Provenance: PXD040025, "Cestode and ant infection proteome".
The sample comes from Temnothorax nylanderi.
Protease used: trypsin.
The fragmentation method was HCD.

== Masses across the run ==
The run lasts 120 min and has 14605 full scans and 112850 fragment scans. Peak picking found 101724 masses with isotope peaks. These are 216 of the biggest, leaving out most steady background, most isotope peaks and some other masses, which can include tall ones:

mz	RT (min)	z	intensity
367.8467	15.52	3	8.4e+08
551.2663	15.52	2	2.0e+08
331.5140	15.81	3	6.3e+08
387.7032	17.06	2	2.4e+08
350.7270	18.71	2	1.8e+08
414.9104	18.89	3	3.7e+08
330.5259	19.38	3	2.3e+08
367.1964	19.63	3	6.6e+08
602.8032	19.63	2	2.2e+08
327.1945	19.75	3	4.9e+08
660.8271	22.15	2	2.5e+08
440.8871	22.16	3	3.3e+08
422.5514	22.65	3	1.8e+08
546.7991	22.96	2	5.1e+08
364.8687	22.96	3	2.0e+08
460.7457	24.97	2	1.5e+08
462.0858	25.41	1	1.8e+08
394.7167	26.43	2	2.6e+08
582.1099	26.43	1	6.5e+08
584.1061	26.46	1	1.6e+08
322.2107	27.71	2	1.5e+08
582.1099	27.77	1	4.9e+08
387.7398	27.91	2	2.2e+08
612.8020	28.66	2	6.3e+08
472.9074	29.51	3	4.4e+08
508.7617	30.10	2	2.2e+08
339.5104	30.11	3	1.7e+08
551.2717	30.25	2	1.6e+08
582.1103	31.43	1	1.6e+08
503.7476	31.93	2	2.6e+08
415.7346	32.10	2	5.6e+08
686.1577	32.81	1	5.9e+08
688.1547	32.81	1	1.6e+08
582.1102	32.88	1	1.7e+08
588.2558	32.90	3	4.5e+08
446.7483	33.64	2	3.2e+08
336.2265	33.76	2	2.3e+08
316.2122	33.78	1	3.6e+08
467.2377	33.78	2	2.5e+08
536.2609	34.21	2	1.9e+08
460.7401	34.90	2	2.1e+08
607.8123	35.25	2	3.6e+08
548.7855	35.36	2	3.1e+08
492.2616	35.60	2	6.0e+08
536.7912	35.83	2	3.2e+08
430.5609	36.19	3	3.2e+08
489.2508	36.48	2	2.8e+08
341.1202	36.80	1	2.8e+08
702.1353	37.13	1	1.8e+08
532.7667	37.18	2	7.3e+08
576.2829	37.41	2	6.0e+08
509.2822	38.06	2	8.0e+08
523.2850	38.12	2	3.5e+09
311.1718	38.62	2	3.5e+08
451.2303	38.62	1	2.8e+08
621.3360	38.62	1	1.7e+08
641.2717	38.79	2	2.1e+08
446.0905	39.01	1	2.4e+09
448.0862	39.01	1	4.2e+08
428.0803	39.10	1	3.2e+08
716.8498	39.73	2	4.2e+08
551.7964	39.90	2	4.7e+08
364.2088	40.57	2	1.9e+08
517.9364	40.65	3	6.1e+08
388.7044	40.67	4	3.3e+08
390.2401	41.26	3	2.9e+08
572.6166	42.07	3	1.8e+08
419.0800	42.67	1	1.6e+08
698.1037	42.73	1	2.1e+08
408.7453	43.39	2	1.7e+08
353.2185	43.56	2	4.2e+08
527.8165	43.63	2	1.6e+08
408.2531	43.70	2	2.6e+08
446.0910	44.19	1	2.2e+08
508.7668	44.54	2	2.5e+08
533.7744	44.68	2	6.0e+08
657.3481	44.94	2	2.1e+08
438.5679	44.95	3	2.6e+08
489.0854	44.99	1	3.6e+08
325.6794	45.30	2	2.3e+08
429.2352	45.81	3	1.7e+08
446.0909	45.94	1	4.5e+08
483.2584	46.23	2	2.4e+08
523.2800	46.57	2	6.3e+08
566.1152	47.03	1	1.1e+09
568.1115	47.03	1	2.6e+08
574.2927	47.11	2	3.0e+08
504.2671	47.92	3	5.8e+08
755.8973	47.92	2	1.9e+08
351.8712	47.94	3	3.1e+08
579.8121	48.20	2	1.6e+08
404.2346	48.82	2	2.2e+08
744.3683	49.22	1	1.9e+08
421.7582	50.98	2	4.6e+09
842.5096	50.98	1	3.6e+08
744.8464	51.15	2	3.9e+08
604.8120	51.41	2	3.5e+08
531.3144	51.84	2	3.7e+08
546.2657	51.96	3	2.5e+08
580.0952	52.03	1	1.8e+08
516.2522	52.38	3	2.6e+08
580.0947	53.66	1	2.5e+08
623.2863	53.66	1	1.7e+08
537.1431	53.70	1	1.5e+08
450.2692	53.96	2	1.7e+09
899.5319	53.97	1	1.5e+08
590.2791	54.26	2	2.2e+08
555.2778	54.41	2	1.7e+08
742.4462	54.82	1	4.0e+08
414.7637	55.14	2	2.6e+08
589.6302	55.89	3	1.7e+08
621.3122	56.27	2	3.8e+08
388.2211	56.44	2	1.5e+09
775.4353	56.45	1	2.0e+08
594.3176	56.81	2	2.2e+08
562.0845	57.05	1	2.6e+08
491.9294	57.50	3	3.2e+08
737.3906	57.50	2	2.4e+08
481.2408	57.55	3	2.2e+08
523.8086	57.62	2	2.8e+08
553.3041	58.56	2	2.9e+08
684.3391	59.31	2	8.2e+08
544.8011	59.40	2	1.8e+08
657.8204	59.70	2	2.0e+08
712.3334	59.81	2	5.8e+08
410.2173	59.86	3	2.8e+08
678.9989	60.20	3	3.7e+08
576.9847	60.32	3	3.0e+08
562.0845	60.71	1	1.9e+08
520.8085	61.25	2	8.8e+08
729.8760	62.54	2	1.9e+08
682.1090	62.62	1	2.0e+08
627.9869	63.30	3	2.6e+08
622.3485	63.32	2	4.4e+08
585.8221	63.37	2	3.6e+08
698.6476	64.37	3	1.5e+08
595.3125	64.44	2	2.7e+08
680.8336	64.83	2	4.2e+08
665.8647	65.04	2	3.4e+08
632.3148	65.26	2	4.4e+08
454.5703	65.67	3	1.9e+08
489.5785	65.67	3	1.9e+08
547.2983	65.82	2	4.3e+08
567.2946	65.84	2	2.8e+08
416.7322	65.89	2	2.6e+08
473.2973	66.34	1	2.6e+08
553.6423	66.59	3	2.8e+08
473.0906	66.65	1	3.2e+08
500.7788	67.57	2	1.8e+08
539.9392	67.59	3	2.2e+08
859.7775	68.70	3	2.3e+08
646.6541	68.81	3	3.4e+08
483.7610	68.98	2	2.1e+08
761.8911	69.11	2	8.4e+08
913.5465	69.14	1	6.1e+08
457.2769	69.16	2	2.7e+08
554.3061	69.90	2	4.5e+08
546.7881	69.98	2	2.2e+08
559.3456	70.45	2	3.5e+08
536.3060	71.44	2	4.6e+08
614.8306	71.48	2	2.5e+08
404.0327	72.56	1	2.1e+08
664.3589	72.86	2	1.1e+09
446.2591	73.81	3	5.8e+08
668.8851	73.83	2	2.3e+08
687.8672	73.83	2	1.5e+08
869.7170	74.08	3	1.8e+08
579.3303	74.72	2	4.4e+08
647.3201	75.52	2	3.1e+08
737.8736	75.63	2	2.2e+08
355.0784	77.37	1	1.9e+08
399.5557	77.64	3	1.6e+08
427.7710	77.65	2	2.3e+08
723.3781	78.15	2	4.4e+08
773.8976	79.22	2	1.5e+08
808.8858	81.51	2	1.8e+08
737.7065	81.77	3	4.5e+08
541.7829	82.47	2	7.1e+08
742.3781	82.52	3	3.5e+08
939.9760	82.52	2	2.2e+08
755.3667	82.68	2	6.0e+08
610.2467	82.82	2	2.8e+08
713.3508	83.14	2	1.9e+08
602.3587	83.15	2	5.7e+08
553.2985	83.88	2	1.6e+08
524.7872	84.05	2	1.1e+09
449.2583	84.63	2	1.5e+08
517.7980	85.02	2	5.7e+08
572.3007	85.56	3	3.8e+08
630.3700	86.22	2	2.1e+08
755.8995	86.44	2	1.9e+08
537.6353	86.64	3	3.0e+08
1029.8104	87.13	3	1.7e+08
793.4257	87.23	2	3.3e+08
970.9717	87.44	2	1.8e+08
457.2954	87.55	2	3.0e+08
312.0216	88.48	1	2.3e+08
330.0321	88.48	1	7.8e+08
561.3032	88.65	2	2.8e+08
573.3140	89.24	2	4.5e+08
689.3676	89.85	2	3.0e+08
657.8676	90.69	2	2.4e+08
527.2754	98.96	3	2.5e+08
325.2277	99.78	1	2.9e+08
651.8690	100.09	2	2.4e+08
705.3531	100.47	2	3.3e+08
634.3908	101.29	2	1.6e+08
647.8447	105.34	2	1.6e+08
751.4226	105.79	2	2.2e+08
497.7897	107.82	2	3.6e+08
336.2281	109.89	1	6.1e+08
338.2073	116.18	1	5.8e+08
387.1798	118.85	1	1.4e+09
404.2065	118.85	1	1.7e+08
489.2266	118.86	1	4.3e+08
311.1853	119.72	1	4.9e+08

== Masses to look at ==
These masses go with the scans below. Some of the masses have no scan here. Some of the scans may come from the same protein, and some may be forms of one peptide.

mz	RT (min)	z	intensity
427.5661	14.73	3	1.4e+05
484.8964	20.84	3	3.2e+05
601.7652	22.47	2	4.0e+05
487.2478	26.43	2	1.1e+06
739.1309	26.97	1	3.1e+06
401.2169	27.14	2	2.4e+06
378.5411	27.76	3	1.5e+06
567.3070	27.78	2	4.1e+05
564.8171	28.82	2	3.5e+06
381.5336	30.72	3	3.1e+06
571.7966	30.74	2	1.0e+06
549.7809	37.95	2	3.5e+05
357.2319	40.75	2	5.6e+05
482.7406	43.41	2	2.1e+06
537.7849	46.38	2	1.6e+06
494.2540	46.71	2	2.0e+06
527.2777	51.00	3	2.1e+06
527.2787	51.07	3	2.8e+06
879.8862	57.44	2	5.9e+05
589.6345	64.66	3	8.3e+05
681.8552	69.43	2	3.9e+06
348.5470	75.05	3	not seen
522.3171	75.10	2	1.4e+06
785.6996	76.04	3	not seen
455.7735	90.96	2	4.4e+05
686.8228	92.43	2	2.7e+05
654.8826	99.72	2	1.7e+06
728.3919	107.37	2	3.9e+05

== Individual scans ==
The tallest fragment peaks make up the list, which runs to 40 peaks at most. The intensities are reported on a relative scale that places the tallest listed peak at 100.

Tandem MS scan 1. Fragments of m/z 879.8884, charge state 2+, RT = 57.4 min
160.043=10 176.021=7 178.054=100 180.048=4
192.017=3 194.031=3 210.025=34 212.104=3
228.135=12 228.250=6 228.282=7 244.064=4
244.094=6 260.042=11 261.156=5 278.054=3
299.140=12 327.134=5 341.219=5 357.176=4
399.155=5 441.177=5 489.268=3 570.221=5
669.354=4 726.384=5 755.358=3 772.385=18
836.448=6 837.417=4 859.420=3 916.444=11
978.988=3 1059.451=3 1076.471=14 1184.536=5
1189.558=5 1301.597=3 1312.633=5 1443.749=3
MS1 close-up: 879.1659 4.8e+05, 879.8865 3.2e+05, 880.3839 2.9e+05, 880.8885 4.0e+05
Possible identities:
1) YYNELC(cam)GSPGEDLNK 99%
What each peak is:
- y2, 261.16
- y4, 489.27
- y7, 772.39
- y8, 859.42
- y9, 916.44
- y10, 1076.47
- y11, 1189.56
- b2, 327.13
- b3, 441.18
- b4, 570.22
- y7-17, 755.36
- y10-17, 1059.45
- a2, 299.14
- NEL internal, 357.18
- PGED internal, 399.16

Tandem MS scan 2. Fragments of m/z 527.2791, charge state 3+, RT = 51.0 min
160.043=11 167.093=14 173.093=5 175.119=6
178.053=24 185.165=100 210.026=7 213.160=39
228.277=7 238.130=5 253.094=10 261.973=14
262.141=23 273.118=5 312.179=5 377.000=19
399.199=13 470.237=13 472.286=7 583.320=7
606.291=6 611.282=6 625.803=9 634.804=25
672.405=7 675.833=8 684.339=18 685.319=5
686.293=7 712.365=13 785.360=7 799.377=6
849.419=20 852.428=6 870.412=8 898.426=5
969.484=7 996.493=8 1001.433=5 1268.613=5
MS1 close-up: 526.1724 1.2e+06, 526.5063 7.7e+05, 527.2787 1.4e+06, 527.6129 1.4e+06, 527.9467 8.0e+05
Possible identities:
1) VLVGTNFHEIAHDK 99%
What each peak is:
- y2, 262.14
- y3, 399.20
- y4, 470.24
- y5, 583.32
- y6, 712.37
- y7, 849.42
- y8, 996.49
- y10^2, 606.29
- y11, 1268.61
- y11^2, 634.80
- y12^2, 684.34
- b2, 213.16
- y11-18^2, 625.80
- y12-17^2, 675.83
- a2, 185.17
- HD internal, 253.09
- GTN internal, 273.12

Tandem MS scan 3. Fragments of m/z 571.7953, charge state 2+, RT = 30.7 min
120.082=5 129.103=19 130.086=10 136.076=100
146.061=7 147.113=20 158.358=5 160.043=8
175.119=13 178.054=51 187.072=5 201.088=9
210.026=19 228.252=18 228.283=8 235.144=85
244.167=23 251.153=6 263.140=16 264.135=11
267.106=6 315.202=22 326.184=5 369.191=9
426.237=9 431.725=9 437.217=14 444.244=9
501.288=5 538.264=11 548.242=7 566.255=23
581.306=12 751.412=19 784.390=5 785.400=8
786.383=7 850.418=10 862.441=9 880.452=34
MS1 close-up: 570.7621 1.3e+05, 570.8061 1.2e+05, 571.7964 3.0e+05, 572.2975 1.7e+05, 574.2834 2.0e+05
Possible identities:
1) YVEGIHEPAK 99%
What each peak is:
- y1, 147.11
- y3, 315.20
- y4, 444.24
- y5, 581.31
- y7, 751.41
- y8, 880.45
- b2, 263.14
- y1-18, 129.10
- y1-17, 130.09
- y4-18, 426.24
- y8-18, 862.44
- y8-18^2, 431.73
- a2, 235.14
- EG internal, 187.07
- IH internal, 251.15
- EGIH internal, 437.22
- imm(Y), 136.08

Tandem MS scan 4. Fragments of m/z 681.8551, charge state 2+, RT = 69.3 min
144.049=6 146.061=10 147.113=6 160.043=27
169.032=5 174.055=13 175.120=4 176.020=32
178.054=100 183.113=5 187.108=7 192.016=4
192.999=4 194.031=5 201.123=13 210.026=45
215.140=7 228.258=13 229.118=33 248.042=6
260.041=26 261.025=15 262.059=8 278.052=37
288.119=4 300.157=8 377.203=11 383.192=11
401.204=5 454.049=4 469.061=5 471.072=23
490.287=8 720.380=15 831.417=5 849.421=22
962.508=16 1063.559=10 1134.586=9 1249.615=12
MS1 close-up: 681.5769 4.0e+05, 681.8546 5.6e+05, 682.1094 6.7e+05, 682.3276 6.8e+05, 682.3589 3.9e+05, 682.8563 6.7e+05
Possible identities:
1) IDATIETELTEK 99%
What each peak is:
- y1, 147.11
- y3, 377.20
- y4, 490.29
- y6, 720.38
- y7, 849.42
- y8, 962.51
- y9, 1063.56
- y10, 1134.59
- y11, 1249.62
- b2, 229.12
- b3, 300.16
- b4, 401.20
- y7-18, 831.42
- b4-18, 383.19
- a2, 201.12
- DAT internal, 288.12

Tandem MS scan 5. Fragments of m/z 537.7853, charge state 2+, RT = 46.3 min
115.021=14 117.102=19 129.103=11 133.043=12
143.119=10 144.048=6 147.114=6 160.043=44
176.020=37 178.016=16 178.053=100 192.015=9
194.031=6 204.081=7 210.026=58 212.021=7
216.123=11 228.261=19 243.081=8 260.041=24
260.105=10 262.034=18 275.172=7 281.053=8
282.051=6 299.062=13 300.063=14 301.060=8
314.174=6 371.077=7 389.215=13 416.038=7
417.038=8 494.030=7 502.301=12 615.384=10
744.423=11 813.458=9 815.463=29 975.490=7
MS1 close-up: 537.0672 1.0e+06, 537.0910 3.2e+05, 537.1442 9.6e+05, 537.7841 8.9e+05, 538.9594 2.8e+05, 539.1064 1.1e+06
Possible identities:
1) VC(cam)AELINGAK 99%
What each peak is:
- y1, 147.11
- y3, 275.17
- y4, 389.22
- y5, 502.30
- y6, 615.38
- y7, 744.42
- y8, 815.46
- y9, 975.49
- b2, 260.11
- y1-18, 129.10
- imm(C(cam)), 133.04

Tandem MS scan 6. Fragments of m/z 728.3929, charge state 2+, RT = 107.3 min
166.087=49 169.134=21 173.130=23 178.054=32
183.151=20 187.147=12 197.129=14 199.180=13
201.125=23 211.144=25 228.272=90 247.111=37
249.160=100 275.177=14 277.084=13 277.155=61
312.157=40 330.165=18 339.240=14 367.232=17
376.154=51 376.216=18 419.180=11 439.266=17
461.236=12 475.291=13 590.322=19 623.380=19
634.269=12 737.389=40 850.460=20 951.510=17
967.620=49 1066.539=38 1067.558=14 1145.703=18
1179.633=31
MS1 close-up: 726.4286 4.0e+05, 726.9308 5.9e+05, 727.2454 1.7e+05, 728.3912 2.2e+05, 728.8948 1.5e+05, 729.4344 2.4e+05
Possible identities:
1) YLIDTIFDVTQK 99%
What each peak is:
- y2, 275.18
- y3, 376.22
- y4, 475.29
- y5, 590.32
- y6, 737.39
- y7, 850.46
- y8, 951.51
- y9, 1066.54
- y10, 1179.63
- b2, 277.16
- a2, 249.16
- IDT-18 internal, 312.16
- IDT internal, 330.17

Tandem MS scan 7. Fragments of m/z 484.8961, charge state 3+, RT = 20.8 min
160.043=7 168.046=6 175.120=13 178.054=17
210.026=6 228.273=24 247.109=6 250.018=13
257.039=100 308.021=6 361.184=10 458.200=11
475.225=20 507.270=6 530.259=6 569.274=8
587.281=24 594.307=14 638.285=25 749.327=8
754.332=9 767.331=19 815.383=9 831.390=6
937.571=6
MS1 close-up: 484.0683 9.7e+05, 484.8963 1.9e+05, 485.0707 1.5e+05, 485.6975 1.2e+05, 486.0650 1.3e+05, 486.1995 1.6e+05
Possible identities:
1) KGTNEGVEYNGER 99%
What each peak is:
- y1, 175.12
- y3, 361.18
- y4, 475.23
- y5, 638.29
- y6, 767.33
- b5, 530.26
- b6, 587.28
- b8, 815.38
- y4-17, 458.20
- y6-18, 749.33
- b6-18, 569.27

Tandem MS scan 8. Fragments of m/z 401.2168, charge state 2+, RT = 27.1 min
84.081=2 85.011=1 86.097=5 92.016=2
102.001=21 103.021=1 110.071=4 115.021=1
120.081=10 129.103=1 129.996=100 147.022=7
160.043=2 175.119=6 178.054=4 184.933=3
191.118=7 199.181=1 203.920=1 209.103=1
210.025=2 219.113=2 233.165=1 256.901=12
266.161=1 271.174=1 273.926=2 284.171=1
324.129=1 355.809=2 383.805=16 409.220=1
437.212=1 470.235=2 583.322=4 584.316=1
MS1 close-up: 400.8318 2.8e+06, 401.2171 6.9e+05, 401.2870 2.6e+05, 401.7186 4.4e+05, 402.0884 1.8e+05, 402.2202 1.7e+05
Possible identities:
1) AFIDAHK 90%
What each peak is:
- y2, 284.17
- y4, 470.24
- y5, 583.32
- b2, 219.11
- y1-18, 129.10
- y2-18, 266.16
- a2, 191.12
- imm(K-17), 84.08
- imm(L/I), 86.10
- imm(H), 110.07
- imm(F), 120.08

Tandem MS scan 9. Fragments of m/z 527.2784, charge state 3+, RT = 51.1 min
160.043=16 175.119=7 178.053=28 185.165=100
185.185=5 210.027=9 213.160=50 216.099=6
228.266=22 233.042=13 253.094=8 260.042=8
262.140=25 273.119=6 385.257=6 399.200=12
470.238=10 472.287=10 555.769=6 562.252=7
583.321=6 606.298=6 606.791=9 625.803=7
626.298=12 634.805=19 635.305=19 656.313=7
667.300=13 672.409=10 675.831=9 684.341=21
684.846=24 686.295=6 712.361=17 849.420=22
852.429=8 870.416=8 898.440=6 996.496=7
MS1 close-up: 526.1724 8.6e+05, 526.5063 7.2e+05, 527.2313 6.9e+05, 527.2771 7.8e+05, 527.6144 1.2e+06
Same precursor as scan 2 and at about the same time. The peaks in common include that scan's y4, y5, y6, y7, y8, y10^2, y11^2 and y12^2.
Possible identities:
1) VLVGTNFHEIAHDK 99%
What each peak is:
- y2, 262.14
- y3, 399.20
- y4, 470.24
- y5, 583.32
- y6, 712.36
- y7, 849.42
- y8, 996.50
- y9^2, 555.77
- y10^2, 606.30
- y11^2, 634.81
- y12^2, 684.34
- b2, 213.16
- y11-18^2, 625.80
- y11-17^2, 626.30
- y12-17^2, 675.83
- a2, 185.17
- TN internal, 216.10
- HD internal, 253.09
- GTN internal, 273.12
- y11^2 M+1, 635.31
- y12^2 M+1, 684.85

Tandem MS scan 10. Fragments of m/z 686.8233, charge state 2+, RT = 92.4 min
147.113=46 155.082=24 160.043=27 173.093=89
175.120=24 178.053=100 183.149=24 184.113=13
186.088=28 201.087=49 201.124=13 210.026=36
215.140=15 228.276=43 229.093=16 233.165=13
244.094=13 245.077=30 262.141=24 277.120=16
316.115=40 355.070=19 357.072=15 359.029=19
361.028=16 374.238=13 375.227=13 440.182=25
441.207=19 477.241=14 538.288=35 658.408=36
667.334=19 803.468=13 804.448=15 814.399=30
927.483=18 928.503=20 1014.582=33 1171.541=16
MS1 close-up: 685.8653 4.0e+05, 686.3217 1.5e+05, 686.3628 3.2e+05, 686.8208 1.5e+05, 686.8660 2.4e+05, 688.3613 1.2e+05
Possible identities:
1) AEDELFEYLDK at M+1 99%
What each peak is:
- y1, 147.11
- y2, 262.14
- y3, 375.23
- y4, 538.29
- y5, 667.33
- y6, 814.40
- y7, 927.48
- y9, 1171.54
- b2, 201.09
- b3, 316.12
- a2, 173.09
- FEY internal, 440.18

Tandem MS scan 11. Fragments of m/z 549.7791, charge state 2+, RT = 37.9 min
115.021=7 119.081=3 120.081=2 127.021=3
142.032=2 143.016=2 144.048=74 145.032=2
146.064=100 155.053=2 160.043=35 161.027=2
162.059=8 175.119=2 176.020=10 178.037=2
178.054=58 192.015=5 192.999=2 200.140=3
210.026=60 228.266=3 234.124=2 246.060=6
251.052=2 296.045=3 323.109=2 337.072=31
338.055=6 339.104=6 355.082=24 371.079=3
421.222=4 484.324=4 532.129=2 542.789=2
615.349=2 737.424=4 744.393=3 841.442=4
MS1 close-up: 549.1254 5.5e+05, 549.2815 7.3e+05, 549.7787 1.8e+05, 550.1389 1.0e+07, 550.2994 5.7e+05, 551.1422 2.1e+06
Possible identities:
1) EGAPEETPLR 35%
2) none of these 65%
What each peak is:
- y1, 175.12
- y5, 615.35
- y6, 744.39
- y7, 841.44
- y7^2, 421.22

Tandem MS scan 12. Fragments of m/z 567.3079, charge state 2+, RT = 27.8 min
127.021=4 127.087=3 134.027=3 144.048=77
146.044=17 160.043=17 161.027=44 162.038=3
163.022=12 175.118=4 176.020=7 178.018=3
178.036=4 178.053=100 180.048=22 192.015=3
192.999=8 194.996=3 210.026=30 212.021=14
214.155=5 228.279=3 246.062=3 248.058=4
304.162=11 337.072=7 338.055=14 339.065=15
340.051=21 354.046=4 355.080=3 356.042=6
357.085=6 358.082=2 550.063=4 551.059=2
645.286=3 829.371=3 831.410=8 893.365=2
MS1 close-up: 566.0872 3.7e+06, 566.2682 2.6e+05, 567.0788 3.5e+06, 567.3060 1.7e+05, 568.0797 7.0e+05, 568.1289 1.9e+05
Possible identities: unknown

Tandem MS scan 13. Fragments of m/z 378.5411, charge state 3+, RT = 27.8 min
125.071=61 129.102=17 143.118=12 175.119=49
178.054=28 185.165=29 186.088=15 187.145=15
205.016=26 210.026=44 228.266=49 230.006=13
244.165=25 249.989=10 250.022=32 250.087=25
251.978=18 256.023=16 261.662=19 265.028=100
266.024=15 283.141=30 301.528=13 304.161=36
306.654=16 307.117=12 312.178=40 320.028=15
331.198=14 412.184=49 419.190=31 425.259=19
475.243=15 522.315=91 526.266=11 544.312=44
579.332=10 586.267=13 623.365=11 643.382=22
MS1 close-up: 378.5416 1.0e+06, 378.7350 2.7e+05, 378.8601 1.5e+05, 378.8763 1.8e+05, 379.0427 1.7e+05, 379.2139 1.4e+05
Possible identities:
1) PGQEVTPIHR 99%
What each peak is:
- y1, 175.12
- y2, 312.18
- y3, 425.26
- y4, 522.32
- y4^2, 261.66
- y5, 623.37
- b3, 283.14
- b4, 412.18

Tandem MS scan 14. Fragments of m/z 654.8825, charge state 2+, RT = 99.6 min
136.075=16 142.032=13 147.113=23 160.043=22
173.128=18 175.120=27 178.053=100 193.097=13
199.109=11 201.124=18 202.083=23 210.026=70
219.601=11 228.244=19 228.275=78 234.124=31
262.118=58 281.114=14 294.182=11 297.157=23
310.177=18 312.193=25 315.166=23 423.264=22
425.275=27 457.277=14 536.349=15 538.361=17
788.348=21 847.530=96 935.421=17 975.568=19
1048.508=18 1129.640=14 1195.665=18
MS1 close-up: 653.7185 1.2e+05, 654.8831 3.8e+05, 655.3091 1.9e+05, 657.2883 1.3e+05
Possible identities:
1) ISNFPTLILYK 99%
What each peak is:
- y1, 147.11
- y2, 310.18
- y3, 423.26
- y4, 536.35
- y7, 847.53
- y10, 1195.67
- b2, 201.12
- b3, 315.17
- b3-18, 297.16
- a2, 173.13
- PTL-18 internal, 294.18
- PTL internal, 312.19
- PTLI internal, 425.28
- PTLIL internal, 538.36
- imm(Y), 136.08

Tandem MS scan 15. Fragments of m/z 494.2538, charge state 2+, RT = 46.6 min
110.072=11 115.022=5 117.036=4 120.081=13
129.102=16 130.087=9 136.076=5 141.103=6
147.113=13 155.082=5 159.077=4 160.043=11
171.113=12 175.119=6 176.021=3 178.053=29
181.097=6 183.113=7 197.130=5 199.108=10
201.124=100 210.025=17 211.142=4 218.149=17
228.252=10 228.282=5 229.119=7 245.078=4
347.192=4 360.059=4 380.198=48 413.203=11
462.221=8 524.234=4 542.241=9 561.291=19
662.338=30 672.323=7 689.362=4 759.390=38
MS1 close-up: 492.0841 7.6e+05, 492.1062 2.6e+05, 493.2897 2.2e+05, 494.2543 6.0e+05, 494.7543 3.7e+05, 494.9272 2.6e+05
Possible identities:
1) DLPTVDEAK 99%
What each peak is:
- y1, 147.11
- y2, 218.15
- y3, 347.19
- y4, 462.22
- y5, 561.29
- y6, 662.34
- y7, 759.39
- y7^2, 380.20
- b2, 229.12
- y1-18, 129.10
- y1-17, 130.09
- a2, 201.12
- PT-28 internal, 171.11
- PT-18 internal, 181.10
- PT internal, 199.11
- DE internal, 245.08
- PTVD internal, 413.20

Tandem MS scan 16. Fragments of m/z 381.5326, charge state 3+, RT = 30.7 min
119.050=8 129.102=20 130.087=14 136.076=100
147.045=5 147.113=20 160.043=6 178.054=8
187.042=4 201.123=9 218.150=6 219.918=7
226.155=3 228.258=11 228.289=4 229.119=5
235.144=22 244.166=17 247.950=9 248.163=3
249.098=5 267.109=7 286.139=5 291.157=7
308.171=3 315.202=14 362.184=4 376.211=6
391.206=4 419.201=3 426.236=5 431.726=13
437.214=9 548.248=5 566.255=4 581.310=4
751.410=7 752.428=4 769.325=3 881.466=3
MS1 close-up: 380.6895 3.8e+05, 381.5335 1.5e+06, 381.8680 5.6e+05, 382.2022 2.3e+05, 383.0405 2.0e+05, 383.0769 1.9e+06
The same neutral mass as scan 3, in a different charge state and at about the same time. The peaks in common include scan 3's y1, y3, y5 and y7.
Possible identities:
1) YVEGIHEPAK 99%
What each peak is:
- y1, 147.11
- y2, 218.15
- y3, 315.20
- y5, 581.31
- y5^2, 291.16
- y7, 751.41
- y7^2, 376.21
- y1-18, 129.10
- y1-17, 130.09
- y2-17, 201.12
- y4-18, 426.24
- y8-18^2, 431.73
- a2, 235.14
- VE internal, 229.12
- HE-18 internal, 249.10
- HE internal, 267.11
- VEG internal, 286.14
- GIH internal, 308.17
- EGIH internal, 437.21
- imm(Y), 136.08

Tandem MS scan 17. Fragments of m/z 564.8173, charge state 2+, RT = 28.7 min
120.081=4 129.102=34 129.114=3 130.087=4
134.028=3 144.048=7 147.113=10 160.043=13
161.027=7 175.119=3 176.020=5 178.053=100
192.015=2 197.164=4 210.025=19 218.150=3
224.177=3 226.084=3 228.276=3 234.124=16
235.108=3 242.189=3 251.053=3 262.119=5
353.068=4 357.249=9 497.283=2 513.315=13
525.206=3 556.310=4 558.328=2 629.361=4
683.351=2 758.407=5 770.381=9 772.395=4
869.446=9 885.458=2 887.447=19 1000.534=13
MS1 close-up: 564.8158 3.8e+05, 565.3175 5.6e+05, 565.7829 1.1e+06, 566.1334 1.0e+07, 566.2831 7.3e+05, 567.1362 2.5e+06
Possible identities:
1) KLEEANSPIK 99%
What each peak is:
- y1, 147.11
- y3, 357.25
- y5, 558.33
- y6, 629.36
- y7, 758.41
- y8, 887.45
- y9, 1000.53
- b2, 242.19
- b7, 772.40
- b8, 869.45
- y1-18, 129.10
- y1-17, 130.09
- b2-18, 224.18
- p-17^2, 556.31

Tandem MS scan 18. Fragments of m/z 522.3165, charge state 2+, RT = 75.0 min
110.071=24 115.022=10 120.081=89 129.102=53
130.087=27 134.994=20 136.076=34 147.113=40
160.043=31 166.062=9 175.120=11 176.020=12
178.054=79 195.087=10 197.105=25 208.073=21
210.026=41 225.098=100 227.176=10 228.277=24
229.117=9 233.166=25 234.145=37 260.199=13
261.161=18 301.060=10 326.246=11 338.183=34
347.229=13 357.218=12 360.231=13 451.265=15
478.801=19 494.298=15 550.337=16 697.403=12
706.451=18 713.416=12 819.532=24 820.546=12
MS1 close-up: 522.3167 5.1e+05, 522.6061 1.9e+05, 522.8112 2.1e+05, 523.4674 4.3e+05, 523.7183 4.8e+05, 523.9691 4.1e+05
Possible identities:
1) SHLLVFLSK 99%
What each peak is:
- y1, 147.11
- y2, 234.15
- y3, 347.23
- y4, 494.30
- y6, 706.45
- y7, 819.53
- y8^2, 478.80
- b2, 225.10
- b3, 338.18
- b4, 451.27
- b5, 550.34
- b6, 697.40
- y1-18, 129.10
- y1-17, 130.09
- a2, 197.11
- LL internal, 227.18
- FL-28 internal, 233.17
- FL internal, 261.16
- LLV internal, 326.25
- LVF internal, 360.23
- imm(H), 110.07
- imm(F), 120.08

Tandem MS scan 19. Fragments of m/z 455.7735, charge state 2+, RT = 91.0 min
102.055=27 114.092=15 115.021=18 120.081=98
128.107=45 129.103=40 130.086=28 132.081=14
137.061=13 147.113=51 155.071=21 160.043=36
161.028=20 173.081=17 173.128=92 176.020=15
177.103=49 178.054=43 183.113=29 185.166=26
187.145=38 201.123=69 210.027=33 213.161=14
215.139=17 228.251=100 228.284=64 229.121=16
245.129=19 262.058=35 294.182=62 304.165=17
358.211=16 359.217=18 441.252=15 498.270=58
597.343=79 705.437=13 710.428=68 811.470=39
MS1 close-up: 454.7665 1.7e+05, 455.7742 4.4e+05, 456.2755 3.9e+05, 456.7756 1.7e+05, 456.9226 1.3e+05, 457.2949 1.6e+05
Possible identities:
1) VTIVGFFK 99%
What each peak is:
- y1, 147.11
- y2, 294.18
- y3, 441.25
- y4, 498.27
- y5, 597.34
- y6, 710.43
- y7, 811.47
- b2, 201.12
- y1-18, 129.10
- y1-17, 130.09
- b2-18, 183.11
- a2, 173.13
- IV-28 internal, 185.17
- TI-28 internal, 187.15
- IV internal, 213.16
- TI internal, 215.14
- VGF internal, 304.17
- imm(F), 120.08

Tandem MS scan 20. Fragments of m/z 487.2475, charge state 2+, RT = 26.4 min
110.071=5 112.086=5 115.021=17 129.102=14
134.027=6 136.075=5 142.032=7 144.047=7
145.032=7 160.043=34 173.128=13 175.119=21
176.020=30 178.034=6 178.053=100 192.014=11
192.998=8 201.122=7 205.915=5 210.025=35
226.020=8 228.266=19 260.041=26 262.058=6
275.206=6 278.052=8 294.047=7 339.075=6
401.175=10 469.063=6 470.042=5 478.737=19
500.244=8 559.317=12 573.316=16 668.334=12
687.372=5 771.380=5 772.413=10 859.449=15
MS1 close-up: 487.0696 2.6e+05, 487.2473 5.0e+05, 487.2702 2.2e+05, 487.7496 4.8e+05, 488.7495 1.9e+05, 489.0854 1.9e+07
Possible identities:
1) REDVPAMR 98%
What each peak is:
- y1, 175.12
- y5, 573.32
- b3, 401.18
- b4, 500.24
- b6, 668.33
- p-17^2, 478.74
- imm(R-17), 112.09

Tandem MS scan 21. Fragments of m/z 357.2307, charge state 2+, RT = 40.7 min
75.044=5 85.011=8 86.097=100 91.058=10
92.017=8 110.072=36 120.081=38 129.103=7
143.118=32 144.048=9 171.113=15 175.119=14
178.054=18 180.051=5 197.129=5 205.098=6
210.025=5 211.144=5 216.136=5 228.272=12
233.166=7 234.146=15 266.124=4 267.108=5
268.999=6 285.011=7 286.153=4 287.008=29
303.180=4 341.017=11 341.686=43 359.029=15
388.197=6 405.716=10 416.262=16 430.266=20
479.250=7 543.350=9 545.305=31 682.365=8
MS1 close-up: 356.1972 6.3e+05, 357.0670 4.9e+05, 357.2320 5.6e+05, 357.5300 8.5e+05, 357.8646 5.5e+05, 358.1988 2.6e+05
Possible identities:
1) AVLPVSK 90%
What each peak is:
- y2, 234.15
- y4, 430.27
- y5, 543.35
- b2, 171.11
- y1-18, 129.10
- y2-18, 216.14
- a2, 143.12
- imm(L/I), 86.10

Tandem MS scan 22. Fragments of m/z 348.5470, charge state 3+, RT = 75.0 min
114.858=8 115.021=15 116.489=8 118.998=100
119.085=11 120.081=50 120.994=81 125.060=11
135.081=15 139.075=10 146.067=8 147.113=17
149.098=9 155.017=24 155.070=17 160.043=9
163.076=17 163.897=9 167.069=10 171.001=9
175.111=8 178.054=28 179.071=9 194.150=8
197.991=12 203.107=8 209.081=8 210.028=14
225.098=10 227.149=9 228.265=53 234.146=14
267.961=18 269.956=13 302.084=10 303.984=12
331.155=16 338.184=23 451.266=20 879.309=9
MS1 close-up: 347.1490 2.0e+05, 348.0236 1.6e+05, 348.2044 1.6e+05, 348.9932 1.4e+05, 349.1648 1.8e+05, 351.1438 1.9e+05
Same neutral mass as scan 18, at another charge and at about the same time. Recurring here: that scan's b2, b3, b4, y1 and y2.
Possible identities:
1) SHLLVFLSK 95%
What each peak is:
- y1, 147.11
- y2, 234.15
- b2, 225.10
- b3, 338.18
- b4, 451.27
- imm(F), 120.08

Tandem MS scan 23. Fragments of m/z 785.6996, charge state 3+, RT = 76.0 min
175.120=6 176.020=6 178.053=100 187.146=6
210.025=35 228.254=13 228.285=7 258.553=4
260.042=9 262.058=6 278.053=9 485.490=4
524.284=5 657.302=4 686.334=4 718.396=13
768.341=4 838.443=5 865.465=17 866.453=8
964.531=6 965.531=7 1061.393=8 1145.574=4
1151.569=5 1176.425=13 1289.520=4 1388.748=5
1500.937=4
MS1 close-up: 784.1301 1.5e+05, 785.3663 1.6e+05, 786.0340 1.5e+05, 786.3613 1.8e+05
Possible identities:
1) YRGEVLFVTIDC(cam)DETDHER at M+1 90%
What each peak is:
- y1, 175.12
- y5, 657.30
- y8, 1061.39
- y9, 1176.43
- y10, 1289.52
- b6, 718.40
- b7, 865.47
- b8, 964.53
- y6-18, 768.34
- b9-18^2, 524.28
- b8 M+1, 965.53

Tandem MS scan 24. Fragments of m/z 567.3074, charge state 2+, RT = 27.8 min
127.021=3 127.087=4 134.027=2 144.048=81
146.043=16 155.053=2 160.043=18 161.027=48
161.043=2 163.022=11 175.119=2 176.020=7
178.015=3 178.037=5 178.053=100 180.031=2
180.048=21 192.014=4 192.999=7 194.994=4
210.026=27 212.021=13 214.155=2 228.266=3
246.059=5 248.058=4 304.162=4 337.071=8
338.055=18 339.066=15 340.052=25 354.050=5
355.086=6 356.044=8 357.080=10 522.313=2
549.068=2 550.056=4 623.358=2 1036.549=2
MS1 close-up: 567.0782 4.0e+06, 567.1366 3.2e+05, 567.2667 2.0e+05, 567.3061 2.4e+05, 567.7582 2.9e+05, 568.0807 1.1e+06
The same neutral mass as scan 13, in a different charge state and at about the same time. The peaks in common include scan 13's y1, y4 and y5.
Possible identities:
1) PGQEVTPIHR 60%
2) none of these 40%
What each peak is:
- y1, 175.12
- y4, 522.31
- y5, 623.36
- y9, 1036.55
- a2, 127.09

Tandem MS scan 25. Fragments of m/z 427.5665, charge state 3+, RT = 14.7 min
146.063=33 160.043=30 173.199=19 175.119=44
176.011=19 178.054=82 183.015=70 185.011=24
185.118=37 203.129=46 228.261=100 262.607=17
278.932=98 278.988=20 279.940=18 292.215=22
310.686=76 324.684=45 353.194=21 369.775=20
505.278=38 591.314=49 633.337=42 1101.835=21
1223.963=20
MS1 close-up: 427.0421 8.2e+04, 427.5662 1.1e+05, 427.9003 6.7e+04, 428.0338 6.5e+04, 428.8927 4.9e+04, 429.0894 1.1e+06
Possible identities:
1) VTRPH(cam)GASGSVR 35%
2) none of these 65%
What each peak is:
- y1, 175.12
- y5, 505.28
- y7, 633.34
- y11^2, 591.31
- b5^2, 324.68
- b6^2, 353.19

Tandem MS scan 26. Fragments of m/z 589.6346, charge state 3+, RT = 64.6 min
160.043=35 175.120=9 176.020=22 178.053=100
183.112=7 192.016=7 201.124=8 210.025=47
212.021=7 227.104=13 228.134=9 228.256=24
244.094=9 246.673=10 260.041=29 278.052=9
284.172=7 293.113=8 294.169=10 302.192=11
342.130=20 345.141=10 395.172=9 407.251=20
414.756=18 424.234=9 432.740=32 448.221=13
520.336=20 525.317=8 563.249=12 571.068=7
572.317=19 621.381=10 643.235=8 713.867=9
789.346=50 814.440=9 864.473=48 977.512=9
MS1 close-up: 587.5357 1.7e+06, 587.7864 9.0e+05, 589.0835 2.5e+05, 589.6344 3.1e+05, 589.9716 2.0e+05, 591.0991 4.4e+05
Possible identities:
1) RHLLTQDLPEDWDK at M+1 99%
What each peak is:
- y3, 448.22
- y4, 563.25
- y6, 789.35
- y6^2, 395.17
- b2, 294.17
- b3, 407.25
- b4, 520.34
- b5, 621.38
- b7, 864.47
- b7^2, 432.74
- b5-18^2, 302.19
- PED internal, 342.13
- TQD internal, 345.14
- PEDWD internal, 643.24

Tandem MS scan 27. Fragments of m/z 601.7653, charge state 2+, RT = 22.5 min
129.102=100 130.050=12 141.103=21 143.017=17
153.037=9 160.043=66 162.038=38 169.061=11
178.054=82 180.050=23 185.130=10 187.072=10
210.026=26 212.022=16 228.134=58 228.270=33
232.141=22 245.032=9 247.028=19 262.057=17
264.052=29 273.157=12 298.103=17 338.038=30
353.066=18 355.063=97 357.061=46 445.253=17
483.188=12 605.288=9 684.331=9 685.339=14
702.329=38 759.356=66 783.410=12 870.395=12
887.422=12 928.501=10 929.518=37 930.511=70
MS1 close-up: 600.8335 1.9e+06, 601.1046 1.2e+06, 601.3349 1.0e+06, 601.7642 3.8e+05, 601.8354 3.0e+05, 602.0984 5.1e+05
Possible identities:
1) EGEQGPC(cam)NVGR 99%
What each peak is:
- y2, 232.14
- y4, 445.25
- y5, 605.29
- y6, 702.33
- y7, 759.36
- y8, 887.42
- b2, 187.07
- y8-17, 870.40
- b2-18, 169.06
- b3-18, 298.10
- b5-18, 483.19

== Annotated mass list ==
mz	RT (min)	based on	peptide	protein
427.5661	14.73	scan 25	VTRPH(cam)GASGSVR (only a guess)	Large ribosomal subunit protein eL33 (A0A6J1PG26), if the peptide is right
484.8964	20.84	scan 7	KGTNEGVEYNGER	Protein disulfide-isomerase (A0A6J1QP78)
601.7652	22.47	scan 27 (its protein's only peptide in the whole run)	EGEQGPC(cam)NVGR	Uncharacterized protein (A0A4S2KK07) (rests on one peptide)
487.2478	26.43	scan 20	REDVPAMR	Protein disulfide-isomerase (A0A6J1QP78)
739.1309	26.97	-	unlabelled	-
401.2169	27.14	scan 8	AFIDAHK	Protein disulfide-isomerase (A0A6J1QP78)
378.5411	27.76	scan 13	PGQEVTPIHR	Small ribosomal subunit protein uS10 (A0A6J1PHF6)
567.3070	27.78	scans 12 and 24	PGQEVTPIHR (uncertain)	Small ribosomal subunit protein uS10 (A0A6J1PHF6), if the peptide is right
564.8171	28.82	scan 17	KLEEANSPIK	Protein disulfide-isomerase (A0A6J1QP78)
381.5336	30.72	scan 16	YVEGIHEPAK	Protein disulfide-isomerase (A0A6J1QP78)
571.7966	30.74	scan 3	YVEGIHEPAK	Protein disulfide-isomerase (A0A6J1QP78)
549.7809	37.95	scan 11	EGAPEETPLR (only a guess)	Large ribosomal subunit protein eL33 (A0A6J1PG26), if the peptide is right
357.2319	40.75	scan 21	AVLPVSK	Phosphoglucomutase-2 (A0A4S2KVU7)
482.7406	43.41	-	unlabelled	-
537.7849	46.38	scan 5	VC(cam)AELINGAK	Small ribosomal subunit protein uS10 (A0A6J1PHF6)
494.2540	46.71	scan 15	DLPTVDEAK	Protein disulfide-isomerase (A0A6J1QP78)
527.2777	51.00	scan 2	VLVGTNFHEIAHDK	Protein disulfide-isomerase (A0A6J1QP78)
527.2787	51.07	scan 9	VLVGTNFHEIAHDK	Protein disulfide-isomerase (A0A6J1QP78)
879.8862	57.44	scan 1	YYNELC(cam)GSPGEDLNK	Phosphoglucomutase-2 (A0A4S2KVU7)
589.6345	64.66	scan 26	RHLLTQDLPEDWDK at M+1	Protein disulfide-isomerase (A0A6J1QP78)
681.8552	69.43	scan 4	IDATIETELTEK	Protein disulfide-isomerase (A0A6J1QP78)
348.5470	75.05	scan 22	SHLLVFLSK	Protein disulfide-isomerase (A0A6J1QP78)
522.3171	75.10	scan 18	SHLLVFLSK	Protein disulfide-isomerase (A0A6J1QP78)
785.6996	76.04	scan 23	YRGEVLFVTIDC(cam)DETDHER at M+1	Protein disulfide-isomerase (A0A6J1QP78)
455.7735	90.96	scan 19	VTIVGFFK	Protein disulfide-isomerase (A0A6J1QP78)
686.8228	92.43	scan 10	AEDELFEYLDK at M+1	Phosphoglucomutase-2 (A0A4S2KVU7)
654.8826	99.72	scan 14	ISNFPTLILYK	Protein disulfide-isomerase (A0A6J1QP78)
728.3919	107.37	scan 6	YLIDTIFDVTQK	Phosphoglucomutase-2 (A0A4S2KVU7)

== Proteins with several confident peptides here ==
- Scans 1, 6, 10 and 21: 4 peptides of Phosphoglucomutase-2 (DBV15_00324, A0A4S2KVU7, Temnothorax longispinosus). These scans cover residues 49-59, 106-117, 548-554 and 582-596 of its 625 residues.
- Scans 2, 3, 4, 7, 8, 9, 14, 15, 16, 17, 18, 19, 20, 22, 23 and 26: 13 peptides of Protein disulfide-isomerase (LOC112462608, A0A6J1QP78, Temnothorax curvispinosus). These scans cover residues 71-80, 84-95, 138-161, 254-262, 270-279, 281-299, 308-315, 352-365, 370-383 and 436-459 of its 998 residues.
- Scans 5 and 13: 2 peptides of Small ribosomal subunit protein uS10 (LOC112452685, A0A6J1PHF6, Temnothorax curvispinosus). These scans cover residues 12-21 and 37-46 of its 121 residues. Scan 24 may belong here too.